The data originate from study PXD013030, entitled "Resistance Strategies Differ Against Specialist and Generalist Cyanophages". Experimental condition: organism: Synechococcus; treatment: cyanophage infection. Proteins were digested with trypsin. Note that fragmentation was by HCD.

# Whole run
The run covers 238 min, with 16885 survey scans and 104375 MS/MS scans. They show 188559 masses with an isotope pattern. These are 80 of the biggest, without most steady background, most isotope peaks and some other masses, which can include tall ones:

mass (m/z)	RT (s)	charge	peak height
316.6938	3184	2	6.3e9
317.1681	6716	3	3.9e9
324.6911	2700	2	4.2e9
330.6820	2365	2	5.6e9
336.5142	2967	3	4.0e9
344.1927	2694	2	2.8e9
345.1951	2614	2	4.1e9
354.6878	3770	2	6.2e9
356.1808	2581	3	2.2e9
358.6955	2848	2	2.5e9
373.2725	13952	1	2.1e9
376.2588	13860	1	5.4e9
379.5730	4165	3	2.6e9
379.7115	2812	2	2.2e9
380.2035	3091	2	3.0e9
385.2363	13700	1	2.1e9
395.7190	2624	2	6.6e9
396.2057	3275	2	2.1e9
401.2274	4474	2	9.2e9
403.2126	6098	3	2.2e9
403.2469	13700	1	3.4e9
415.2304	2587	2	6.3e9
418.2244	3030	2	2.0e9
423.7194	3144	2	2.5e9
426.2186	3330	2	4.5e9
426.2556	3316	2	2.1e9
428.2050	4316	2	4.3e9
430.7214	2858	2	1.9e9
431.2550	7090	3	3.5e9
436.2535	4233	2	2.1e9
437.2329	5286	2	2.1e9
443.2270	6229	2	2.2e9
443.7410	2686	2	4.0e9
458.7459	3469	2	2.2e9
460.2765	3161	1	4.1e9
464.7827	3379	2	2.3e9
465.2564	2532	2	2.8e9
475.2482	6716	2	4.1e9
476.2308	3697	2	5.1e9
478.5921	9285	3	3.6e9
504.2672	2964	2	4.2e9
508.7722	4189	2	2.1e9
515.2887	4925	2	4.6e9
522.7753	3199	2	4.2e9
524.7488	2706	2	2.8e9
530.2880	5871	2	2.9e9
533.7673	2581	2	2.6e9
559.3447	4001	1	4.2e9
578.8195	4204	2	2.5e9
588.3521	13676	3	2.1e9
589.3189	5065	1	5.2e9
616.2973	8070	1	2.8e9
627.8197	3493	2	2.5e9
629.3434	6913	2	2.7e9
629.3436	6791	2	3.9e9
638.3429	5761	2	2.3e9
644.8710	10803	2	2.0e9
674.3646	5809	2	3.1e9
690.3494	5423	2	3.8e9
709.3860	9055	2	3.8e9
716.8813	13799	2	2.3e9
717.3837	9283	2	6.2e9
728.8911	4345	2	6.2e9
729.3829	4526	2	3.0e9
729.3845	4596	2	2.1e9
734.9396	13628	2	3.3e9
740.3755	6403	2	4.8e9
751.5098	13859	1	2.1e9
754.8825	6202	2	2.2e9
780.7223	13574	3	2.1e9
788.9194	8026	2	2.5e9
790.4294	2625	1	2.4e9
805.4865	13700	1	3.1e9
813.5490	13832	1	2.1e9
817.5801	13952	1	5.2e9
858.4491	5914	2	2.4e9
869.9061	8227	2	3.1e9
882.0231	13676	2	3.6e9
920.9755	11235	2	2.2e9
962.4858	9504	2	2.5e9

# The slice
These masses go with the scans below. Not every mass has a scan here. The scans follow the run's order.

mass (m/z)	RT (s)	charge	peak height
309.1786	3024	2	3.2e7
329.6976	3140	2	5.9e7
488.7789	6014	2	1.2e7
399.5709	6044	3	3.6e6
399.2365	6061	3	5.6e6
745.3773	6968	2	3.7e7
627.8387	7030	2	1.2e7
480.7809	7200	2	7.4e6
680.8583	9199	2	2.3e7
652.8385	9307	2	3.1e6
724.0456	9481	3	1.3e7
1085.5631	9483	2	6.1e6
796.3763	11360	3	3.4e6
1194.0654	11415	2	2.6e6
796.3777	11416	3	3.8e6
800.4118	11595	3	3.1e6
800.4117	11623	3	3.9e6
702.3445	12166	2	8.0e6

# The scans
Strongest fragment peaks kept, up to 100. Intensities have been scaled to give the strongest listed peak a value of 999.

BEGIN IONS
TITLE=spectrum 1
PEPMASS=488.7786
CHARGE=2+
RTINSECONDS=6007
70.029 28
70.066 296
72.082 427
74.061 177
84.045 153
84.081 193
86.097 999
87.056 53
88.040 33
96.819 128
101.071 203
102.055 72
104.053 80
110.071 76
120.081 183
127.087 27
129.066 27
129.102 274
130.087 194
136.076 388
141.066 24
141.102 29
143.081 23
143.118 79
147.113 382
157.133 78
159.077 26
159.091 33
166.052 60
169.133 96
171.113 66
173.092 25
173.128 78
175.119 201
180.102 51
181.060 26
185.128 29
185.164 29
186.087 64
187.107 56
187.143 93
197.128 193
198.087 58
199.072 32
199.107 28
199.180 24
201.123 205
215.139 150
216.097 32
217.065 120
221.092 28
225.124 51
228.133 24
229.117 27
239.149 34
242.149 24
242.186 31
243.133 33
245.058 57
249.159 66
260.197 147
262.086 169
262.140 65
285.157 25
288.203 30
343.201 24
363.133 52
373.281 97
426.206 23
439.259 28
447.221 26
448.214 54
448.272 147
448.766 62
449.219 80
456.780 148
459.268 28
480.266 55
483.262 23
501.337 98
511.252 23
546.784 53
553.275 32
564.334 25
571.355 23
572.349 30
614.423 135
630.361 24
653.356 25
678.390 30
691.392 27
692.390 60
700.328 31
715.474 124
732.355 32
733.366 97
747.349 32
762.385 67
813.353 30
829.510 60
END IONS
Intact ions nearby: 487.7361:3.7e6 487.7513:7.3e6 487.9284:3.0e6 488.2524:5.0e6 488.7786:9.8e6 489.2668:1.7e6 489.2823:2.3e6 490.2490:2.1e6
What each peak is:
147.113 y1 +K
260.197 y2 +I
373.281 y3 +L
501.337 y4 +Q
614.423 y5 +L
715.474 y6 +T
829.510 y7 +N
262.086 b2 +M(+15.99)N
363.133 b3 +T
129.102 y1-H2O
130.087 y1-NH3
242.186 y2-H2O
198.087 b2-CH4SO
245.058 b2-NH3
700.328 b6-NH3
456.780 precursor-CH4SO++
480.266 precursor-NH3++
74.061 immonium T
84.045 immonium Q-NH3
84.081 immonium K-NH3
86.097 immonium L/I
87.056 immonium N
101.071 immonium Q
104.053 immonium M
Proposed sequence: M(+15.99)NTLQLIK, probability 99%

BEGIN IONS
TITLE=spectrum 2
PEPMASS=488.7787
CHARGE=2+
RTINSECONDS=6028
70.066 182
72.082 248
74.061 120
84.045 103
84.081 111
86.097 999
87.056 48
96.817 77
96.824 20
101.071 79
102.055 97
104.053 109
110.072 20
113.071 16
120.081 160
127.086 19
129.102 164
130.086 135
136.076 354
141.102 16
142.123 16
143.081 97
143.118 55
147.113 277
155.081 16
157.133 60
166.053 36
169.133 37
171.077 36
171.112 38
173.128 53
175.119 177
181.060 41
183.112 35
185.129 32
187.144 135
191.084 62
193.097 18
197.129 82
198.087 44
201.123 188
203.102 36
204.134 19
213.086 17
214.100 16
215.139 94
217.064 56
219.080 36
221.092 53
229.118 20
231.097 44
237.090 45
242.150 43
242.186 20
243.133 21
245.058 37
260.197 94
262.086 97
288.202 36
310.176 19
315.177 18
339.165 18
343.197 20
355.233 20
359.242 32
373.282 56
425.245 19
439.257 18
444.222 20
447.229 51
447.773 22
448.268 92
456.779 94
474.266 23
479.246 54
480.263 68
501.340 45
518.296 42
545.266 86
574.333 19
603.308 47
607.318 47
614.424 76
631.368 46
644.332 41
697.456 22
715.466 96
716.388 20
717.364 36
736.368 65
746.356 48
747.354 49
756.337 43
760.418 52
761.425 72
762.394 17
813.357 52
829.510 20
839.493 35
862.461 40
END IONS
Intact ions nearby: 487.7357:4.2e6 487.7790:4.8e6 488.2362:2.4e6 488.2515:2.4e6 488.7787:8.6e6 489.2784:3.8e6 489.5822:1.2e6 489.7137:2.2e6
Same precursor as scan 1 and at about the same time. The peaks in common include scan 1's b2, y1, y2, y3, y4, y5, y6 and y7.
What each peak is:
147.113 y1 +K
260.197 y2 +I
373.282 y3 +L
501.340 y4 +Q
614.424 y5 +L
715.466 y6 +T
829.510 y7 +N
262.086 b2 +M(+15.99)N
717.364 b6
129.102 y1-H2O
130.086 y1-NH3
242.186 y2-H2O
697.456 y6-H2O
198.087 b2-CH4SO
245.058 b2-NH3
456.779 precursor-CH4SO++
480.263 precursor-NH3++
343.197 TLQ internal
355.233 LQL internal
74.061 immonium T
84.045 immonium Q-NH3
84.081 immonium K-NH3
86.097 immonium L/I
87.056 immonium N
101.071 immonium Q
104.053 immonium M
Proposed sequence: M(+15.99)NTLQLIK, probability 99%

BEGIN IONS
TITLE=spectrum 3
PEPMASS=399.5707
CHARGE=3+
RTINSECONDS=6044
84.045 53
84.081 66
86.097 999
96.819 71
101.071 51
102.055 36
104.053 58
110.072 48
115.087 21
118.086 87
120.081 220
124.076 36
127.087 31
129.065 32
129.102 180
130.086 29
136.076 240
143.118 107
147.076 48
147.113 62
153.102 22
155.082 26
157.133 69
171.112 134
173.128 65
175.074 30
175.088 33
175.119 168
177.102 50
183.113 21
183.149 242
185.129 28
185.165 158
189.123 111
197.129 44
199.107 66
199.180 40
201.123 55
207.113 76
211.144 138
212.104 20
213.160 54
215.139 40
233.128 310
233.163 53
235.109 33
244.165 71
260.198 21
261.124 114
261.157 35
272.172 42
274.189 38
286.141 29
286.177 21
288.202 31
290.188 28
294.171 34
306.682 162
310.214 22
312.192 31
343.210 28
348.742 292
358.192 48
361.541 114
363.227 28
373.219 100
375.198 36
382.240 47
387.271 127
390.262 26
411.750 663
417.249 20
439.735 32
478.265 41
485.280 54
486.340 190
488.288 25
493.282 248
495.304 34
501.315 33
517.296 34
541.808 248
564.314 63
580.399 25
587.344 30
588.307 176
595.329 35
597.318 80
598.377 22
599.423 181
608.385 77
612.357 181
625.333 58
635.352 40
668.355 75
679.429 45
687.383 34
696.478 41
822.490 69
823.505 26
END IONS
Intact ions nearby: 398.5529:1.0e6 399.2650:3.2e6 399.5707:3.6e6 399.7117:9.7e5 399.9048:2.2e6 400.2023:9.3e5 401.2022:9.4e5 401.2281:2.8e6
What each peak is:
175.119 y1 +R
272.172 y2 +P
612.357 y5 +PSR
306.682 y5++
363.227 y6++ +I
822.490 y7 +P
411.750 y7++
493.282 y8++ +Y
541.808 y9++ +P
361.541 y9+++
211.144 b2 +IP
595.329 y5-NH3
183.149 a2
86.097 immonium L/I
136.076 immonium Y
Proposed sequence: IPYPIPSRPR selected as M+1, probability 99%

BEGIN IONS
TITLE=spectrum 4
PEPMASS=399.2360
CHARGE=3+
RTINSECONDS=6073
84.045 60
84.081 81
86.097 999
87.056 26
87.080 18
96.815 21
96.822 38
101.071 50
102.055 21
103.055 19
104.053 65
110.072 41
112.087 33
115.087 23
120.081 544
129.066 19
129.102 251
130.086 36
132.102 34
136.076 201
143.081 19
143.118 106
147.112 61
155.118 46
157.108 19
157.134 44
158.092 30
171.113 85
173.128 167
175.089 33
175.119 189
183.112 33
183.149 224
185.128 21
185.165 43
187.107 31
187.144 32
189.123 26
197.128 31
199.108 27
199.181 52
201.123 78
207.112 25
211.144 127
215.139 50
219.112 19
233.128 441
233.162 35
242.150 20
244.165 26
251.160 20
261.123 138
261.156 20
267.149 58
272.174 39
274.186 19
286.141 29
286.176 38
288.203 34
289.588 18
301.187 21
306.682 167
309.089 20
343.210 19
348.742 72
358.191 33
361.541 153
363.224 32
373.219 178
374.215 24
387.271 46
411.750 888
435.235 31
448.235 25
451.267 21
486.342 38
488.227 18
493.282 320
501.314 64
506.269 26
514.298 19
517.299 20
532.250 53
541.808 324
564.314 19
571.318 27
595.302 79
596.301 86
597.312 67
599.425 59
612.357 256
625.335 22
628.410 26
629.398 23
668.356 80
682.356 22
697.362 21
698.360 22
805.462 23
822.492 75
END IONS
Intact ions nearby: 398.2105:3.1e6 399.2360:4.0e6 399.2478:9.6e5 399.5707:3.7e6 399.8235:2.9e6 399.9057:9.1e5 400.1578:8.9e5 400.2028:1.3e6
What each peak is:
175.119 y1 +R
272.174 y2 +P
612.357 y5 +PSR
306.682 y5++
363.224 y6++ +I
822.492 y7 +P
411.750 y7++
493.282 y8++ +Y
541.808 y9++ +P
361.541 y9+++
211.144 b2 +IP
157.108 y1-H2O
158.092 y1-NH3
805.462 y7-NH3
183.149 a2
233.128 PY-CO internal
261.123 PY internal
86.097 immonium L/I
112.087 immonium R-NH3
136.076 immonium Y
Proposed sequence: IPYPIPSRPR, probability 99%

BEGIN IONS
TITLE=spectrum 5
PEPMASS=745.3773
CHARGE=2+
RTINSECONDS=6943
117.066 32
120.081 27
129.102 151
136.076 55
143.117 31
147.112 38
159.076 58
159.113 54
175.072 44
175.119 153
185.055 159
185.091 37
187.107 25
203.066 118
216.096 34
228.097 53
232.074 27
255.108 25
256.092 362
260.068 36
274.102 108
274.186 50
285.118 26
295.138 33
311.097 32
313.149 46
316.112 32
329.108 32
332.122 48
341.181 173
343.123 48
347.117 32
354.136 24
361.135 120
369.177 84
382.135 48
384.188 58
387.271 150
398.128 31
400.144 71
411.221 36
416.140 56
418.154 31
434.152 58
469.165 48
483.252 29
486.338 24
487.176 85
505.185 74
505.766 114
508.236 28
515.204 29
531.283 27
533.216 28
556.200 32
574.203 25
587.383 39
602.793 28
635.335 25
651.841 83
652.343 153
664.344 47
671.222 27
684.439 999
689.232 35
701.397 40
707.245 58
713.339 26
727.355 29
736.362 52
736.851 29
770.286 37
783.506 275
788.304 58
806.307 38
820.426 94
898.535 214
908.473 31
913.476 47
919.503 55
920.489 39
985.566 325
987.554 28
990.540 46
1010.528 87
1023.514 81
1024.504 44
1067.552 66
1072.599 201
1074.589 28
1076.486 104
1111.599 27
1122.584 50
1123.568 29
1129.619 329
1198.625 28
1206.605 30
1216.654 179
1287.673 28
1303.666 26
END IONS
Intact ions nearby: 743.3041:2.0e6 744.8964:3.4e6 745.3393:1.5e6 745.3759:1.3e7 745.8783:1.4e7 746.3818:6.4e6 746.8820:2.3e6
What each peak is:
175.119 y1 +R
274.186 y2 +V
387.271 y3 +L
486.338 y4 +V
587.383 y5 +T
684.439 y6 +P
783.506 y7 +V
898.535 y8 +D
985.566 y9 +S
1072.599 y10 +S
1129.619 y11 +G
1216.654 y12 +S
1287.673 y13 +A
203.066 b2 +DS
274.102 b3 +A
361.135 b4 +S
418.154 b5 +G
505.185 b6 +S
707.245 b8 +SD
806.307 b9 +V
1111.599 y11-H2O
635.335 y13-H2O++
185.055 b2-H2O
256.092 b3-H2O
343.123 b4-H2O
400.144 b5-H2O
487.176 b6-H2O
574.203 b7-H2O
689.232 b8-H2O
788.304 b9-H2O
175.072 a2
159.076 SA internal
216.096 ASG internal
347.117 GSSD internal
Proposed sequence: DSASGSSDVPTVLVR, probability 99%

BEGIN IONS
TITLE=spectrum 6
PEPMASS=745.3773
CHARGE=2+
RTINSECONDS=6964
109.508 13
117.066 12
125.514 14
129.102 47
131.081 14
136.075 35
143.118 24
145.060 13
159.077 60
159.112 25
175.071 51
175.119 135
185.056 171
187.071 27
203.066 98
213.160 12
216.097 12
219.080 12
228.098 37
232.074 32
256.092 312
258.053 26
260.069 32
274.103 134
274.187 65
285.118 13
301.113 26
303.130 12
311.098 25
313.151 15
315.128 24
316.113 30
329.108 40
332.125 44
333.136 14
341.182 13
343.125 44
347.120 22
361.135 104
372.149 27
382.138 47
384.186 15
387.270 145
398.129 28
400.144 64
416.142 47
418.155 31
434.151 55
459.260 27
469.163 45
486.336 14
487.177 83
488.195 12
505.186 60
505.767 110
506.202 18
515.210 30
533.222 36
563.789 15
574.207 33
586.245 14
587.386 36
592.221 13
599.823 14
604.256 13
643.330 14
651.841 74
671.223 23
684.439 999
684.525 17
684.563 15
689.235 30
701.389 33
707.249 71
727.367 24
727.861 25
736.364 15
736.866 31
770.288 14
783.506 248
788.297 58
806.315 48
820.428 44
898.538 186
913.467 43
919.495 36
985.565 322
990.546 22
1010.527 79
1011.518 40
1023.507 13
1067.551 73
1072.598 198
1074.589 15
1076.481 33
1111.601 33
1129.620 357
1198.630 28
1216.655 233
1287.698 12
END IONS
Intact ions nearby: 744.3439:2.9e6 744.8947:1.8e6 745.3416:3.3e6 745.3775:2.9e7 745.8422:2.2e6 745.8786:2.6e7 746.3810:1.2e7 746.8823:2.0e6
The same precursor as scan 5 and at about the same time. Shared peaks include scan 5's y6, y7, y8, y9, y10, y11, y12 and y13.
What each peak is:
175.119 y1 +R
274.187 y2 +V
387.270 y3 +L
486.336 y4 +V
587.386 y5 +T
684.439 y6 +P
783.506 y7 +V
898.538 y8 +D
985.565 y9 +S
1072.598 y10 +S
1129.620 y11 +G
1216.655 y12 +S
1287.698 y13 +A
203.066 b2 +DS
274.103 b3 +A
361.135 b4 +S
418.155 b5 +G
505.186 b6 +S
592.221 b7 +S
707.249 b8 +D
806.315 b9 +V
1111.601 y11-H2O
1198.630 y12-H2O
599.823 y12-H2O++
185.056 b2-H2O
256.092 b3-H2O
343.125 b4-H2O
400.144 b5-H2O
487.177 b6-H2O
574.207 b7-H2O
689.235 b8-H2O
788.297 b9-H2O
175.071 a2
736.364 precursor-H2O++
736.866 precursor-NH3++
117.066 SG-CO internal
131.081 SA-CO internal
145.060 SG internal
159.077 SA internal
213.160 VL internal
216.097 ASG internal
303.130 SASG internal
347.120 GSSD internal
Proposed sequence: DSASGSSDVPTVLVR, probability 99%

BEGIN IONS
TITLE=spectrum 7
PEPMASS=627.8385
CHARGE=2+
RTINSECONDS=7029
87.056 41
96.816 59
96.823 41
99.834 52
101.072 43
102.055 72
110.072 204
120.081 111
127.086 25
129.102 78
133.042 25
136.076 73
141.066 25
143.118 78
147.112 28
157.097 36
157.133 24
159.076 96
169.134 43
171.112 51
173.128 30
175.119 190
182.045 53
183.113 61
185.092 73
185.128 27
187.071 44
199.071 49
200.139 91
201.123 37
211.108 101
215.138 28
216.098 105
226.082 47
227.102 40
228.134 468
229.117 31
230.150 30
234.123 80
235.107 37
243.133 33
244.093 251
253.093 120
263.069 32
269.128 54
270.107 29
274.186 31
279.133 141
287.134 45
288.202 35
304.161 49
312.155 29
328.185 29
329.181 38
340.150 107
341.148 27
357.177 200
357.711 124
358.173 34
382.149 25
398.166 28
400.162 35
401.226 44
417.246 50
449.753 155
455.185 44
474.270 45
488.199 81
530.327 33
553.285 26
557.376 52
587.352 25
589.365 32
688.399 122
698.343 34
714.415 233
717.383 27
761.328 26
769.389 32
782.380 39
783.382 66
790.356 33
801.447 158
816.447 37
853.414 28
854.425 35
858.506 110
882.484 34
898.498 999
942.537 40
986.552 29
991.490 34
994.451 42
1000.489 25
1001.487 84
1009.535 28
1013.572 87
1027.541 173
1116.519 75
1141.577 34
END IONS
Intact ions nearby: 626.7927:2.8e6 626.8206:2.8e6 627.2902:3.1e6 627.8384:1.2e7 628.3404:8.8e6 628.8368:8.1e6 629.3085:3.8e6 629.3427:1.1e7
What each peak is:
175.119 y1 +R
304.161 y2 +E
417.246 y3 +L
530.327 y4 +L
714.415 y6 +PS
357.711 y6++
801.447 y7 +S
401.226 y7++
898.498 y8 +P
449.753 y8++
1027.541 y9 +E
1141.577 y10 +N
228.134 b2 +IN
357.177 b3 +E
287.134 y2-NH3
1009.535 y9-H2O
211.108 b2-NH3
340.150 b3-NH3
200.139 a2
329.181 a3
157.097 PS-CO internal
173.128 SL-CO internal
183.113 SL-H2O internal
185.092 PS internal
201.123 SL internal
215.138 LE-CO internal
216.098 NE-CO internal
226.082 NE-H2O internal
227.102 EP internal
243.133 LE internal
244.093 NE internal
341.148 NEP internal
87.056 immonium N
102.055 immonium E
Proposed sequence: INEPSPSLLER, probability 99%

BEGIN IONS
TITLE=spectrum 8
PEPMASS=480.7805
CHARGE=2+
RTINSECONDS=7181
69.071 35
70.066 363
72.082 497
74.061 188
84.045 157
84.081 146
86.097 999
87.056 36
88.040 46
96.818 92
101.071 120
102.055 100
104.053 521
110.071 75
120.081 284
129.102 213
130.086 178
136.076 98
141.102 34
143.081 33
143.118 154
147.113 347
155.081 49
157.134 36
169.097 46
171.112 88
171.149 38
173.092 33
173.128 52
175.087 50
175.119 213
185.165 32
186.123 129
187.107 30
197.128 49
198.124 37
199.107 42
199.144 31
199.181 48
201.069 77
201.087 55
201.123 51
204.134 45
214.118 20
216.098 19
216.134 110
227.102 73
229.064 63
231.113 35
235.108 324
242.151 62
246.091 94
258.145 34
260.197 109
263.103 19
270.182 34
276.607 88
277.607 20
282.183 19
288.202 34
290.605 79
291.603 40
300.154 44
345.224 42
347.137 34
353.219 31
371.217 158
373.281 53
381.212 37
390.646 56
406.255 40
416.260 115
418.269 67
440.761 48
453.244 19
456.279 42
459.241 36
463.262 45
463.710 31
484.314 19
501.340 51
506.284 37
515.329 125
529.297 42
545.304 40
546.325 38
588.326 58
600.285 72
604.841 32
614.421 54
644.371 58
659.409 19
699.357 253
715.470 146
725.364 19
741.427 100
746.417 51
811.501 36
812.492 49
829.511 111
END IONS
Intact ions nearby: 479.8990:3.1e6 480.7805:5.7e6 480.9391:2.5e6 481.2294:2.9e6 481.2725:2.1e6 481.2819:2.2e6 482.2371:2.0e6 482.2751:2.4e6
Against scan 1, the neutral mass is about 16.00 Da lighter. Recurring here: that scan's y1, y2, y3, y4, y5, y6 and y7. Moved by the same mass: scan 1's b2 to 246.091, b3 to 347.137.
What each peak is:
147.113 y1 +K
260.197 y2 +I
373.281 y3 +L
501.340 y4 +Q
614.421 y5 +L
715.470 y6 +T
829.511 y7 +N
246.091 b2 +MN
347.137 b3 +T
129.102 y1-H2O
130.086 y1-NH3
484.314 y4-NH3
811.501 y7-H2O
812.492 y7-NH3
406.255 y7-H2O++
229.064 b2-NH3
456.279 TLQL internal
74.061 immonium T
84.045 immonium Q-NH3
84.081 immonium K-NH3
86.097 immonium L/I
87.056 immonium N
101.071 immonium Q
104.053 immonium M
Proposed sequence: MNTLQLIK, probability 99%
Probably mixed in: EAVVVTTPEVAAVR, charge 3, m/z 480.94; its peaks: y1 175.119, b2 201.087, b3 300.154, y3 345.224, y4 416.260, y5 515.329, y6 644.371, y7 741.427

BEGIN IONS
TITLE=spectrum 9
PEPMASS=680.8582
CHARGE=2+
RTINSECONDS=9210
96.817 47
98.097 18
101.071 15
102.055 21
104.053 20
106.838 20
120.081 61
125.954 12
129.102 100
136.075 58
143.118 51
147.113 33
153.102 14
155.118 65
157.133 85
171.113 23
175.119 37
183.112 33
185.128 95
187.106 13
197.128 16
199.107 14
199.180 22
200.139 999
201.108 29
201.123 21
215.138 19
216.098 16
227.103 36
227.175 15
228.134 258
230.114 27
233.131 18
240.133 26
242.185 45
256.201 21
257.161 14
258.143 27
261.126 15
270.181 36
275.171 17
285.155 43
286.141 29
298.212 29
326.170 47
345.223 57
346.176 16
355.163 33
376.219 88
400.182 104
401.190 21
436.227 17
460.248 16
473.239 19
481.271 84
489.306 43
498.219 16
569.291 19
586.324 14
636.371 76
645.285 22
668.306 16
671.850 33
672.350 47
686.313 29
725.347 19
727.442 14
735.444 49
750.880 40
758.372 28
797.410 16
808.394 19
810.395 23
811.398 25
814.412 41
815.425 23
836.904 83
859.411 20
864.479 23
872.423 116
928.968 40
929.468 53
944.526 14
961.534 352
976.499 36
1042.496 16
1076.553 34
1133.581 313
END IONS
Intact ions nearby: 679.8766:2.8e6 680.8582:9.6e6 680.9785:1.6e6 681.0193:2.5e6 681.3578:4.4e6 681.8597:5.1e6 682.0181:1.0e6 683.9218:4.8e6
What each peak is:
147.113 y1 +K
275.171 y2 +Q
376.219 y3 +T
489.306 y4 +L
636.371 y5 +F
735.444 y6 +V
864.479 y7 +E
961.534 y8 +P
481.271 y8++
1076.553 y9 +D
1133.581 y10 +G
228.134 b2 +(+57.02)-GL
285.155 b3 +G
400.182 b4 +D
725.347 b7 +PEV
129.102 y1-H2O
258.143 y2-NH3
200.139 a2
257.161 a3
671.850 precursor-H2O++
672.350 precursor-NH3++
143.118 LG-CO internal
171.113 LG internal
197.128 LT-H2O internal
199.107 PE-CO internal
215.138 LT internal
227.103 PE internal
230.114 TQ internal
286.141 LGD internal
326.170 PEV internal
473.239 PEVF internal
586.324 PEVFL internal
101.071 immonium Q
102.055 immonium E
120.081 immonium F
Proposed sequence: (+57.02)-GLGDPEVFLTQK, probability 70%

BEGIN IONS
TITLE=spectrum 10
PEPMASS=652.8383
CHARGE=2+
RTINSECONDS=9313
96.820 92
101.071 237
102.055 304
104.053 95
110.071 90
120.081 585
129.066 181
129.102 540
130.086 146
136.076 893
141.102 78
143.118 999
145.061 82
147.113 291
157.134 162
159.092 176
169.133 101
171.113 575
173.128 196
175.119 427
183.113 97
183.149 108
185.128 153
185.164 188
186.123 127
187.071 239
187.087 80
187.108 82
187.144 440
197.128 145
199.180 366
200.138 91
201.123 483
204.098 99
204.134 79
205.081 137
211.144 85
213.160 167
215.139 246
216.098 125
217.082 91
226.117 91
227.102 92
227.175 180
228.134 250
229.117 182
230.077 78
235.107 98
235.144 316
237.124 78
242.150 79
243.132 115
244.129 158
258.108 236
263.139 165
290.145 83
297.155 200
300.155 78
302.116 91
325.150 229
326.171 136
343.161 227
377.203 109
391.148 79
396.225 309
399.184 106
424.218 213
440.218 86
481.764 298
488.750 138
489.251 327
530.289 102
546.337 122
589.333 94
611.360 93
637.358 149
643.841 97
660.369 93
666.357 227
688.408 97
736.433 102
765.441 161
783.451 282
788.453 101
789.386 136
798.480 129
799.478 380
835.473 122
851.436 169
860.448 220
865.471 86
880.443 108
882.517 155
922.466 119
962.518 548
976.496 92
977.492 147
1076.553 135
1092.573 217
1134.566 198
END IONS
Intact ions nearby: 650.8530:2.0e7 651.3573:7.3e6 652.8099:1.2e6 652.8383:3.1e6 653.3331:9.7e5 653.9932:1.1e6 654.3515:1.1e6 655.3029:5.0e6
What each peak is:
147.113 y1 +K
377.203 y3 +TQ(+0.98)
637.358 y5 +FL
865.471 y7 +EV
962.518 y8 +P
481.764 y8++
1134.566 y10 +GD
171.113 b2 +GL
228.134 b3 +G
343.161 b4 +D
440.218 b5 +P
129.102 y1-H2O
130.086 y1-NH3
325.150 b4-H2O
143.118 a2
200.138 a3
643.841 precursor-H2O++
326.171 PEV internal
102.055 immonium E
120.081 immonium F
Proposed sequence: GLGDPEVFLTQ(+0.98)K, probability 98%

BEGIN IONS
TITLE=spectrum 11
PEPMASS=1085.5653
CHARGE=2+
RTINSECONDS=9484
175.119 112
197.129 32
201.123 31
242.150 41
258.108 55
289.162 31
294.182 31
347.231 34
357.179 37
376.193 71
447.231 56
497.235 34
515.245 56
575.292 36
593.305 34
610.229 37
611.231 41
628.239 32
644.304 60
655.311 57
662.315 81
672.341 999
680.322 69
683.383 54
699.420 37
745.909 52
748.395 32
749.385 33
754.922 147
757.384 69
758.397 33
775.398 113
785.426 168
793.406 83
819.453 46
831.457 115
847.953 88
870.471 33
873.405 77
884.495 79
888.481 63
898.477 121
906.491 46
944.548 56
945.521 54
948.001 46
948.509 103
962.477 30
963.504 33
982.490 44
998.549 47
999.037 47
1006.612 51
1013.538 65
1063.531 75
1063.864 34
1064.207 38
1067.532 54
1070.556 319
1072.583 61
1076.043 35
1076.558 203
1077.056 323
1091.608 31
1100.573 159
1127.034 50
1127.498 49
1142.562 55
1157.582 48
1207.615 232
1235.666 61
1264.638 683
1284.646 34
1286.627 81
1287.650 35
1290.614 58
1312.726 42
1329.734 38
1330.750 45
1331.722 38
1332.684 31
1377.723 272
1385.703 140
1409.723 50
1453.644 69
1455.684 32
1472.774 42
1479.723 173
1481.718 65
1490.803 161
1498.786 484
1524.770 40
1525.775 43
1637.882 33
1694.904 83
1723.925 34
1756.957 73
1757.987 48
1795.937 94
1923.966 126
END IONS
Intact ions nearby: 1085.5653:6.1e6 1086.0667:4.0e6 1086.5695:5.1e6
What each peak is:
175.119 y1 +R
289.162 y2 +N
376.193 y3 +S
447.231 y4 +A
575.292 y5 +Q
672.341 y6 +P
785.426 y7 +I
884.495 y8 +V
1013.538 y9 +E
1070.556 y10 +G
1207.615 y11 +H
1264.638 y12 +G
1377.723 y13 +I
1490.803 y14 +L
745.909 y14++
1637.882 y15 +F
1694.904 y16 +G
847.953 y16++
1795.937 y17 +T
898.477 y17++
948.001 y18++ +V
680.322 b7
793.406 b8 +L
906.491 b9 +I
963.504 b10 +G
1100.573 b11 +H
1157.582 b12 +G
1286.627 b13 +E
1385.703 b14 +V
1498.786 b15 +I
655.311 y6-NH3
258.108 b3-H2O
357.179 b4-H2O
515.245 b6-H2O
662.315 b7-H2O
775.398 b8-H2O
888.481 b9-H2O
1072.583 a11
1076.558 precursor-H2O++
1077.056 precursor-NH3++
201.123 TV internal
948.509 y18++ 13C
Proposed sequence: SSTVTGFLIGHGEVIPQASNR, probability 99%

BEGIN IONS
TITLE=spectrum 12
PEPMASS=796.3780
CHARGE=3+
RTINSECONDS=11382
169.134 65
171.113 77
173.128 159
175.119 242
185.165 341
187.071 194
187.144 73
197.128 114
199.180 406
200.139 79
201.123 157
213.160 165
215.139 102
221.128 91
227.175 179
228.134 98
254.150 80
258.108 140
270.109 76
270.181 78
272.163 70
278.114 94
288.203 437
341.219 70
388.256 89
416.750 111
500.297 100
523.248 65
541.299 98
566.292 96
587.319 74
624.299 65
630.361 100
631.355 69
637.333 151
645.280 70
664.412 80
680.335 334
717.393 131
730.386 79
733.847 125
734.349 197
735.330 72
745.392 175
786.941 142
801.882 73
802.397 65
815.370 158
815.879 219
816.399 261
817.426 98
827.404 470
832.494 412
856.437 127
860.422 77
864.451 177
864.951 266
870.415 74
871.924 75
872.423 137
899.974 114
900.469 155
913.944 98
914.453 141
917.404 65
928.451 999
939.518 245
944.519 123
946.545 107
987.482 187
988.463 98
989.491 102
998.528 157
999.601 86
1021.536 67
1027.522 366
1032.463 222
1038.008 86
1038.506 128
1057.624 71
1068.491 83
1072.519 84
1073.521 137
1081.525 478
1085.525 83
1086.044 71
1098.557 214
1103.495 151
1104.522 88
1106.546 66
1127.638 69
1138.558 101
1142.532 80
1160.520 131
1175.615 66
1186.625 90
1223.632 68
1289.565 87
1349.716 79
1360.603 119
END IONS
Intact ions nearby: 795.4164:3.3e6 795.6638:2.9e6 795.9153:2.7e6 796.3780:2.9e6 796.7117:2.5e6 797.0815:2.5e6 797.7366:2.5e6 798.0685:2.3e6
What each peak is:
175.119 y1 +R
288.203 y2 +L
566.292 y4 +YD
680.335 y5 +N
827.404 y6 +F
928.451 y7 +T
1027.522 y8 +V
1098.557 y9 +A
213.160 b2 +VL
270.181 b3 +G
341.219 b4 +A
541.299 b6 +AE
745.392 b8 +GF
860.422 b9 +D
1032.463 b11 +GD
1103.495 b12 +A
1160.520 b13 +G
1289.565 b14 +E
1360.603 b15 +A
1081.525 y9-NH3
185.165 a2
717.393 a8
254.150 AVT-H2O internal
258.108 AEG internal
272.163 AVT internal
Proposed sequence: VLGAAEGFDGDAGEAVTFNYDLR, probability 99%

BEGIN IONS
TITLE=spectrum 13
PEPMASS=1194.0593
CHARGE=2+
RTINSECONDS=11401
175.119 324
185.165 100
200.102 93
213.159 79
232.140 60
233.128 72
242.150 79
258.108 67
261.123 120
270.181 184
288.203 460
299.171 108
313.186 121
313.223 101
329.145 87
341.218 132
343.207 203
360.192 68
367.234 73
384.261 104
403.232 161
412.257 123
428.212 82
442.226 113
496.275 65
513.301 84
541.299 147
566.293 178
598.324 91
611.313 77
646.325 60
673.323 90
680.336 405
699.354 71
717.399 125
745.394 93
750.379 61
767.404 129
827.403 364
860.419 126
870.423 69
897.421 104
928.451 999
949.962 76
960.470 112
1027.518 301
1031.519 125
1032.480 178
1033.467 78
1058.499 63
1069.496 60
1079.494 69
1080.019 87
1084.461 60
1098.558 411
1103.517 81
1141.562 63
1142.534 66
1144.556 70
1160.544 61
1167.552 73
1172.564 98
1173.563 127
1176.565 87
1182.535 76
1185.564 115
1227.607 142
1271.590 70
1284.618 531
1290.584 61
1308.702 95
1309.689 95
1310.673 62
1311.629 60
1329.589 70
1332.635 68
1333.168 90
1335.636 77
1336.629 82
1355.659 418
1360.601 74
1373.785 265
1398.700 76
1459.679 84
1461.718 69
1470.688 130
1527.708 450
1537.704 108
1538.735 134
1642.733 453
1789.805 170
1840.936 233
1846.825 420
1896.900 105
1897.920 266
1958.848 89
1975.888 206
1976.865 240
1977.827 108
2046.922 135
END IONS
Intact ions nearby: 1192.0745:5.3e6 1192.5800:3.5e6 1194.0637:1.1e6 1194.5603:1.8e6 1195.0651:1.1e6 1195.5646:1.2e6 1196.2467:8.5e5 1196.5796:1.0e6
Same neutral mass as scan 12, at another charge and at about the same time. Recurring here: scan 12's y1, y2, y4, y5, y6, y7, y8 and y9.
What each peak is:
175.119 y1 +R
288.203 y2 +L
403.232 y3 +D
566.293 y4 +Y
680.336 y5 +N
827.403 y6 +F
928.451 y7 +T
1027.518 y8 +V
1098.558 y9 +A
1227.607 y10 +E
1284.618 y11 +G
1355.659 y12 +A
1470.688 y13 +D
1527.708 y14 +G
1642.733 y15 +D
1789.805 y16 +F
1846.825 y17 +G
1975.888 y18 +E
2046.922 y19 +A
213.159 b2 +VL
270.181 b3 +G
341.218 b4 +A
412.257 b5 +A
541.299 b6 +E
598.324 b7 +G
745.394 b8 +F
860.419 b9 +D
1103.517 b12 +GDA
1360.601 b15 +GEA
1459.679 b16 +V
1958.848 y18-NH3
185.165 a2
313.223 a4
384.261 a5
513.301 a6
717.399 a8
1185.564 precursor-NH3++
200.102 GAA internal
242.150 LGA internal
258.108 AEG internal
313.186 LGAA internal
329.145 GAAE internal
Proposed sequence: VLGAAEGFDGDAGEAVTFNYDLR, probability 99%

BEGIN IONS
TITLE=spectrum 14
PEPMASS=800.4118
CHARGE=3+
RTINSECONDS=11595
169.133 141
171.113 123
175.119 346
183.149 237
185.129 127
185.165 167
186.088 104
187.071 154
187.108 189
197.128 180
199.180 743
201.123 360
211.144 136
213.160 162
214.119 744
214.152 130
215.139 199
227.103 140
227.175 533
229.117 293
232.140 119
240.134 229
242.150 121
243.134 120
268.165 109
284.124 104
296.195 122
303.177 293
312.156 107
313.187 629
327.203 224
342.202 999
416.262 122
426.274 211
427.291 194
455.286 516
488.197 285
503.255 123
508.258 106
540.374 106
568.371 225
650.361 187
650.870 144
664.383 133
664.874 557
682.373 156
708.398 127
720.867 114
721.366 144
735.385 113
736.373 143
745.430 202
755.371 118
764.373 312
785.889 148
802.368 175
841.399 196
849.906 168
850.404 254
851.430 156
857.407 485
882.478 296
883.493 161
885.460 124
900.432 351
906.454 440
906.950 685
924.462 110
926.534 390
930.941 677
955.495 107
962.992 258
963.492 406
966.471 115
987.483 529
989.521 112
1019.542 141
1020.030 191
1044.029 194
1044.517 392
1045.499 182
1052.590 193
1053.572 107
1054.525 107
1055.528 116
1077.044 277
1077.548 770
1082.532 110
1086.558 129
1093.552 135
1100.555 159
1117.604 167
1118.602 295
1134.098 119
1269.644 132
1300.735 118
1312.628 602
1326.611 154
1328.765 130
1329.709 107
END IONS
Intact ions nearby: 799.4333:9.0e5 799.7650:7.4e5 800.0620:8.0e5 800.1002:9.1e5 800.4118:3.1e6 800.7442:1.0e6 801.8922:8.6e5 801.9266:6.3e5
What each peak is:
175.119 y1 +R
232.140 y2 +G
303.177 y3 +A
416.262 y4 +I
882.478 y8
1052.590 y10 +GI
764.373 y15++
857.407 y17++ +DA
930.941 y18++ +F
987.483 y19++ +L
1044.029 y20++ +L
1093.552 y21++ +V
214.119 b2 +VN
313.187 b3 +V
426.274 b4 +L
755.371 y15-H2O++
242.150 IAG internal
327.203 NVL internal
Proposed sequence: VNVLLFDAGSDSEGIHSLEIAGR, probability 99%

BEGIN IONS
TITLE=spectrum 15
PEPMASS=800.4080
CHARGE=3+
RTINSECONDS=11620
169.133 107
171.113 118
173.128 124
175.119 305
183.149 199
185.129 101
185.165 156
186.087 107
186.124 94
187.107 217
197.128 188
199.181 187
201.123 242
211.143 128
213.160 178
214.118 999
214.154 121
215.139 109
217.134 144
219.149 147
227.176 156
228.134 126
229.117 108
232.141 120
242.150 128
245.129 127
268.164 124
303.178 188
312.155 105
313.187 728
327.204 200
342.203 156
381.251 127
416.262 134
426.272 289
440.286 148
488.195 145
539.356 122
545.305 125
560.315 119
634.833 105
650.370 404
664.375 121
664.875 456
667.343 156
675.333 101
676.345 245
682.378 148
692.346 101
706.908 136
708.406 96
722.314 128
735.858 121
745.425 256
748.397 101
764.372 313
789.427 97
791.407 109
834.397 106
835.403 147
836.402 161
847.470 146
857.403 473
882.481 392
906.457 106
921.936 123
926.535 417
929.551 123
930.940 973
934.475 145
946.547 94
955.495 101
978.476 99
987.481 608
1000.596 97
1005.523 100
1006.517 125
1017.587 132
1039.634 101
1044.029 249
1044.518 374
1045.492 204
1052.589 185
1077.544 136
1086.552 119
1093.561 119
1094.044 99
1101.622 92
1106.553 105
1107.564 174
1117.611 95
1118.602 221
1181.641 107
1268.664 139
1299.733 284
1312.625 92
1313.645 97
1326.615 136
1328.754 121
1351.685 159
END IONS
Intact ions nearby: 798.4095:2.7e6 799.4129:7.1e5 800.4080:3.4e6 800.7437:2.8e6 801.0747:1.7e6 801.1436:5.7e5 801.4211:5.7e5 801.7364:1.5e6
Same precursor as scan 14 and at about the same time. Recurring here: that scan's y8, y10, y15++, y17++, y18++, y19++, y20++ and y21++.
What each peak is:
175.119 y1 +R
232.141 y2 +G
303.178 y3 +A
416.262 y4 +I
545.305 y5 +E
745.425 y7 +SL
882.481 y8 +H
1052.589 y10 +GI
1181.641 y11 +E
1268.664 y12 +S
634.833 y12++
692.346 y13++ +D
735.858 y14++ +S
764.372 y15++ +G
857.403 y17++ +DA
930.940 y18++ +F
987.481 y19++ +L
1044.029 y20++ +L
1093.561 y21++ +V
214.118 b2 +VN
313.187 b3 +V
426.272 b4 +L
539.356 b5 +L
921.936 y18-H2O++
978.476 y19-H2O++
186.124 a2
242.150 IAG internal
327.204 NVL internal
440.286 NVLL internal
Proposed sequence: VNVLLFDAGSDSEGIHSLEIAGR, probability 99%

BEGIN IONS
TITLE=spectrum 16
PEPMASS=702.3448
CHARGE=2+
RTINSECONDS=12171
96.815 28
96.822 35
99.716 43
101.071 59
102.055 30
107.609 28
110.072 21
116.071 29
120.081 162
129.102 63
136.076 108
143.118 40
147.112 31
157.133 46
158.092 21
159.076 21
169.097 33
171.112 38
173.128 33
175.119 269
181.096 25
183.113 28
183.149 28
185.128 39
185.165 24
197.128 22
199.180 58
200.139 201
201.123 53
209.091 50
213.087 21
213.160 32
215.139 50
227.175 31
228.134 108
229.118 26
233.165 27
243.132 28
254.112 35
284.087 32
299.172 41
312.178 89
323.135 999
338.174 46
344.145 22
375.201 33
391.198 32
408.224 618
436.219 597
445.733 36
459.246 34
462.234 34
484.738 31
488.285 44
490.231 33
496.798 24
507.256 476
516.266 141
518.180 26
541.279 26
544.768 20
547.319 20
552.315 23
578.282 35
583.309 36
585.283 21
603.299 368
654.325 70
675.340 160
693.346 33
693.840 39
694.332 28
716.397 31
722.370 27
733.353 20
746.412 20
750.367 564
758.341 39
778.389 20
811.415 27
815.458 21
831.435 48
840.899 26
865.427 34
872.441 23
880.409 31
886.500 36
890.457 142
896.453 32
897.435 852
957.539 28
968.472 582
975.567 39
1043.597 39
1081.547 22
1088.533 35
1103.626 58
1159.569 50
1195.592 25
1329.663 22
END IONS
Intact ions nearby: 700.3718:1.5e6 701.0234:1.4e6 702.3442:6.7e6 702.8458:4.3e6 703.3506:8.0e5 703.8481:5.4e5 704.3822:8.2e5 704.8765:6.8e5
What each peak is:
175.119 y1 +R
312.178 y2 +H
459.246 y3 +F
516.266 y4 +G
603.299 y5 +S
750.367 y6 +F
897.435 y7 +F
968.472 y8 +A
484.738 y8++
1081.547 y9 +L
541.279 y9++
1195.592 y10 +N
209.091 b2 +(-17.03)-QP
323.135 b3 +N
436.219 b4 +L
507.256 b5 +A
654.325 b6 +F
158.092 y1-NH3
585.283 y5-H2O
880.409 y7-NH3
490.231 b5-NH3
181.096 a2
408.224 a4
693.346 precursor-H2O++
157.133 LA-CO internal
185.128 LA internal
200.139 NL-CO internal
228.134 NL internal
299.172 NLA internal
101.071 immonium Q
110.072 immonium H
120.081 immonium F
Proposed sequence: (-17.03)-QPNLAFFSGFHR, probability 99%

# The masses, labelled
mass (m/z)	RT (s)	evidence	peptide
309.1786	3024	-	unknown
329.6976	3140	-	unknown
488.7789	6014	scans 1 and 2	M(+15.99)NTLQLIK
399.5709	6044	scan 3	IPYPIPSRPR selected as M+1
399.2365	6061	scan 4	IPYPIPSRPR
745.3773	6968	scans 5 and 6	DSASGSSDVPTVLVR
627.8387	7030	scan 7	INEPSPSLLER
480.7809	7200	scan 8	MNTLQLIK
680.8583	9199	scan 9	(+57.02)-GLGDPEVFLTQK (uncertain)
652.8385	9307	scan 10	GLGDPEVFLTQ(+0.98)K
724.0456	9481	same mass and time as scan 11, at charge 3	SSTVTGFLIGHGEVIPQASNR
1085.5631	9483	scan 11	SSTVTGFLIGHGEVIPQASNR
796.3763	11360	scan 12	VLGAAEGFDGDAGEAVTFNYDLR
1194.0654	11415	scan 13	VLGAAEGFDGDAGEAVTFNYDLR
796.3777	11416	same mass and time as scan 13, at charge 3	VLGAAEGFDGDAGEAVTFNYDLR
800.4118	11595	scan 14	VNVLLFDAGSDSEGIHSLEIAGR
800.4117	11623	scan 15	VNVLLFDAGSDSEGIHSLEIAGR
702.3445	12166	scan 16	(-17.03)-QPNLAFFSGFHR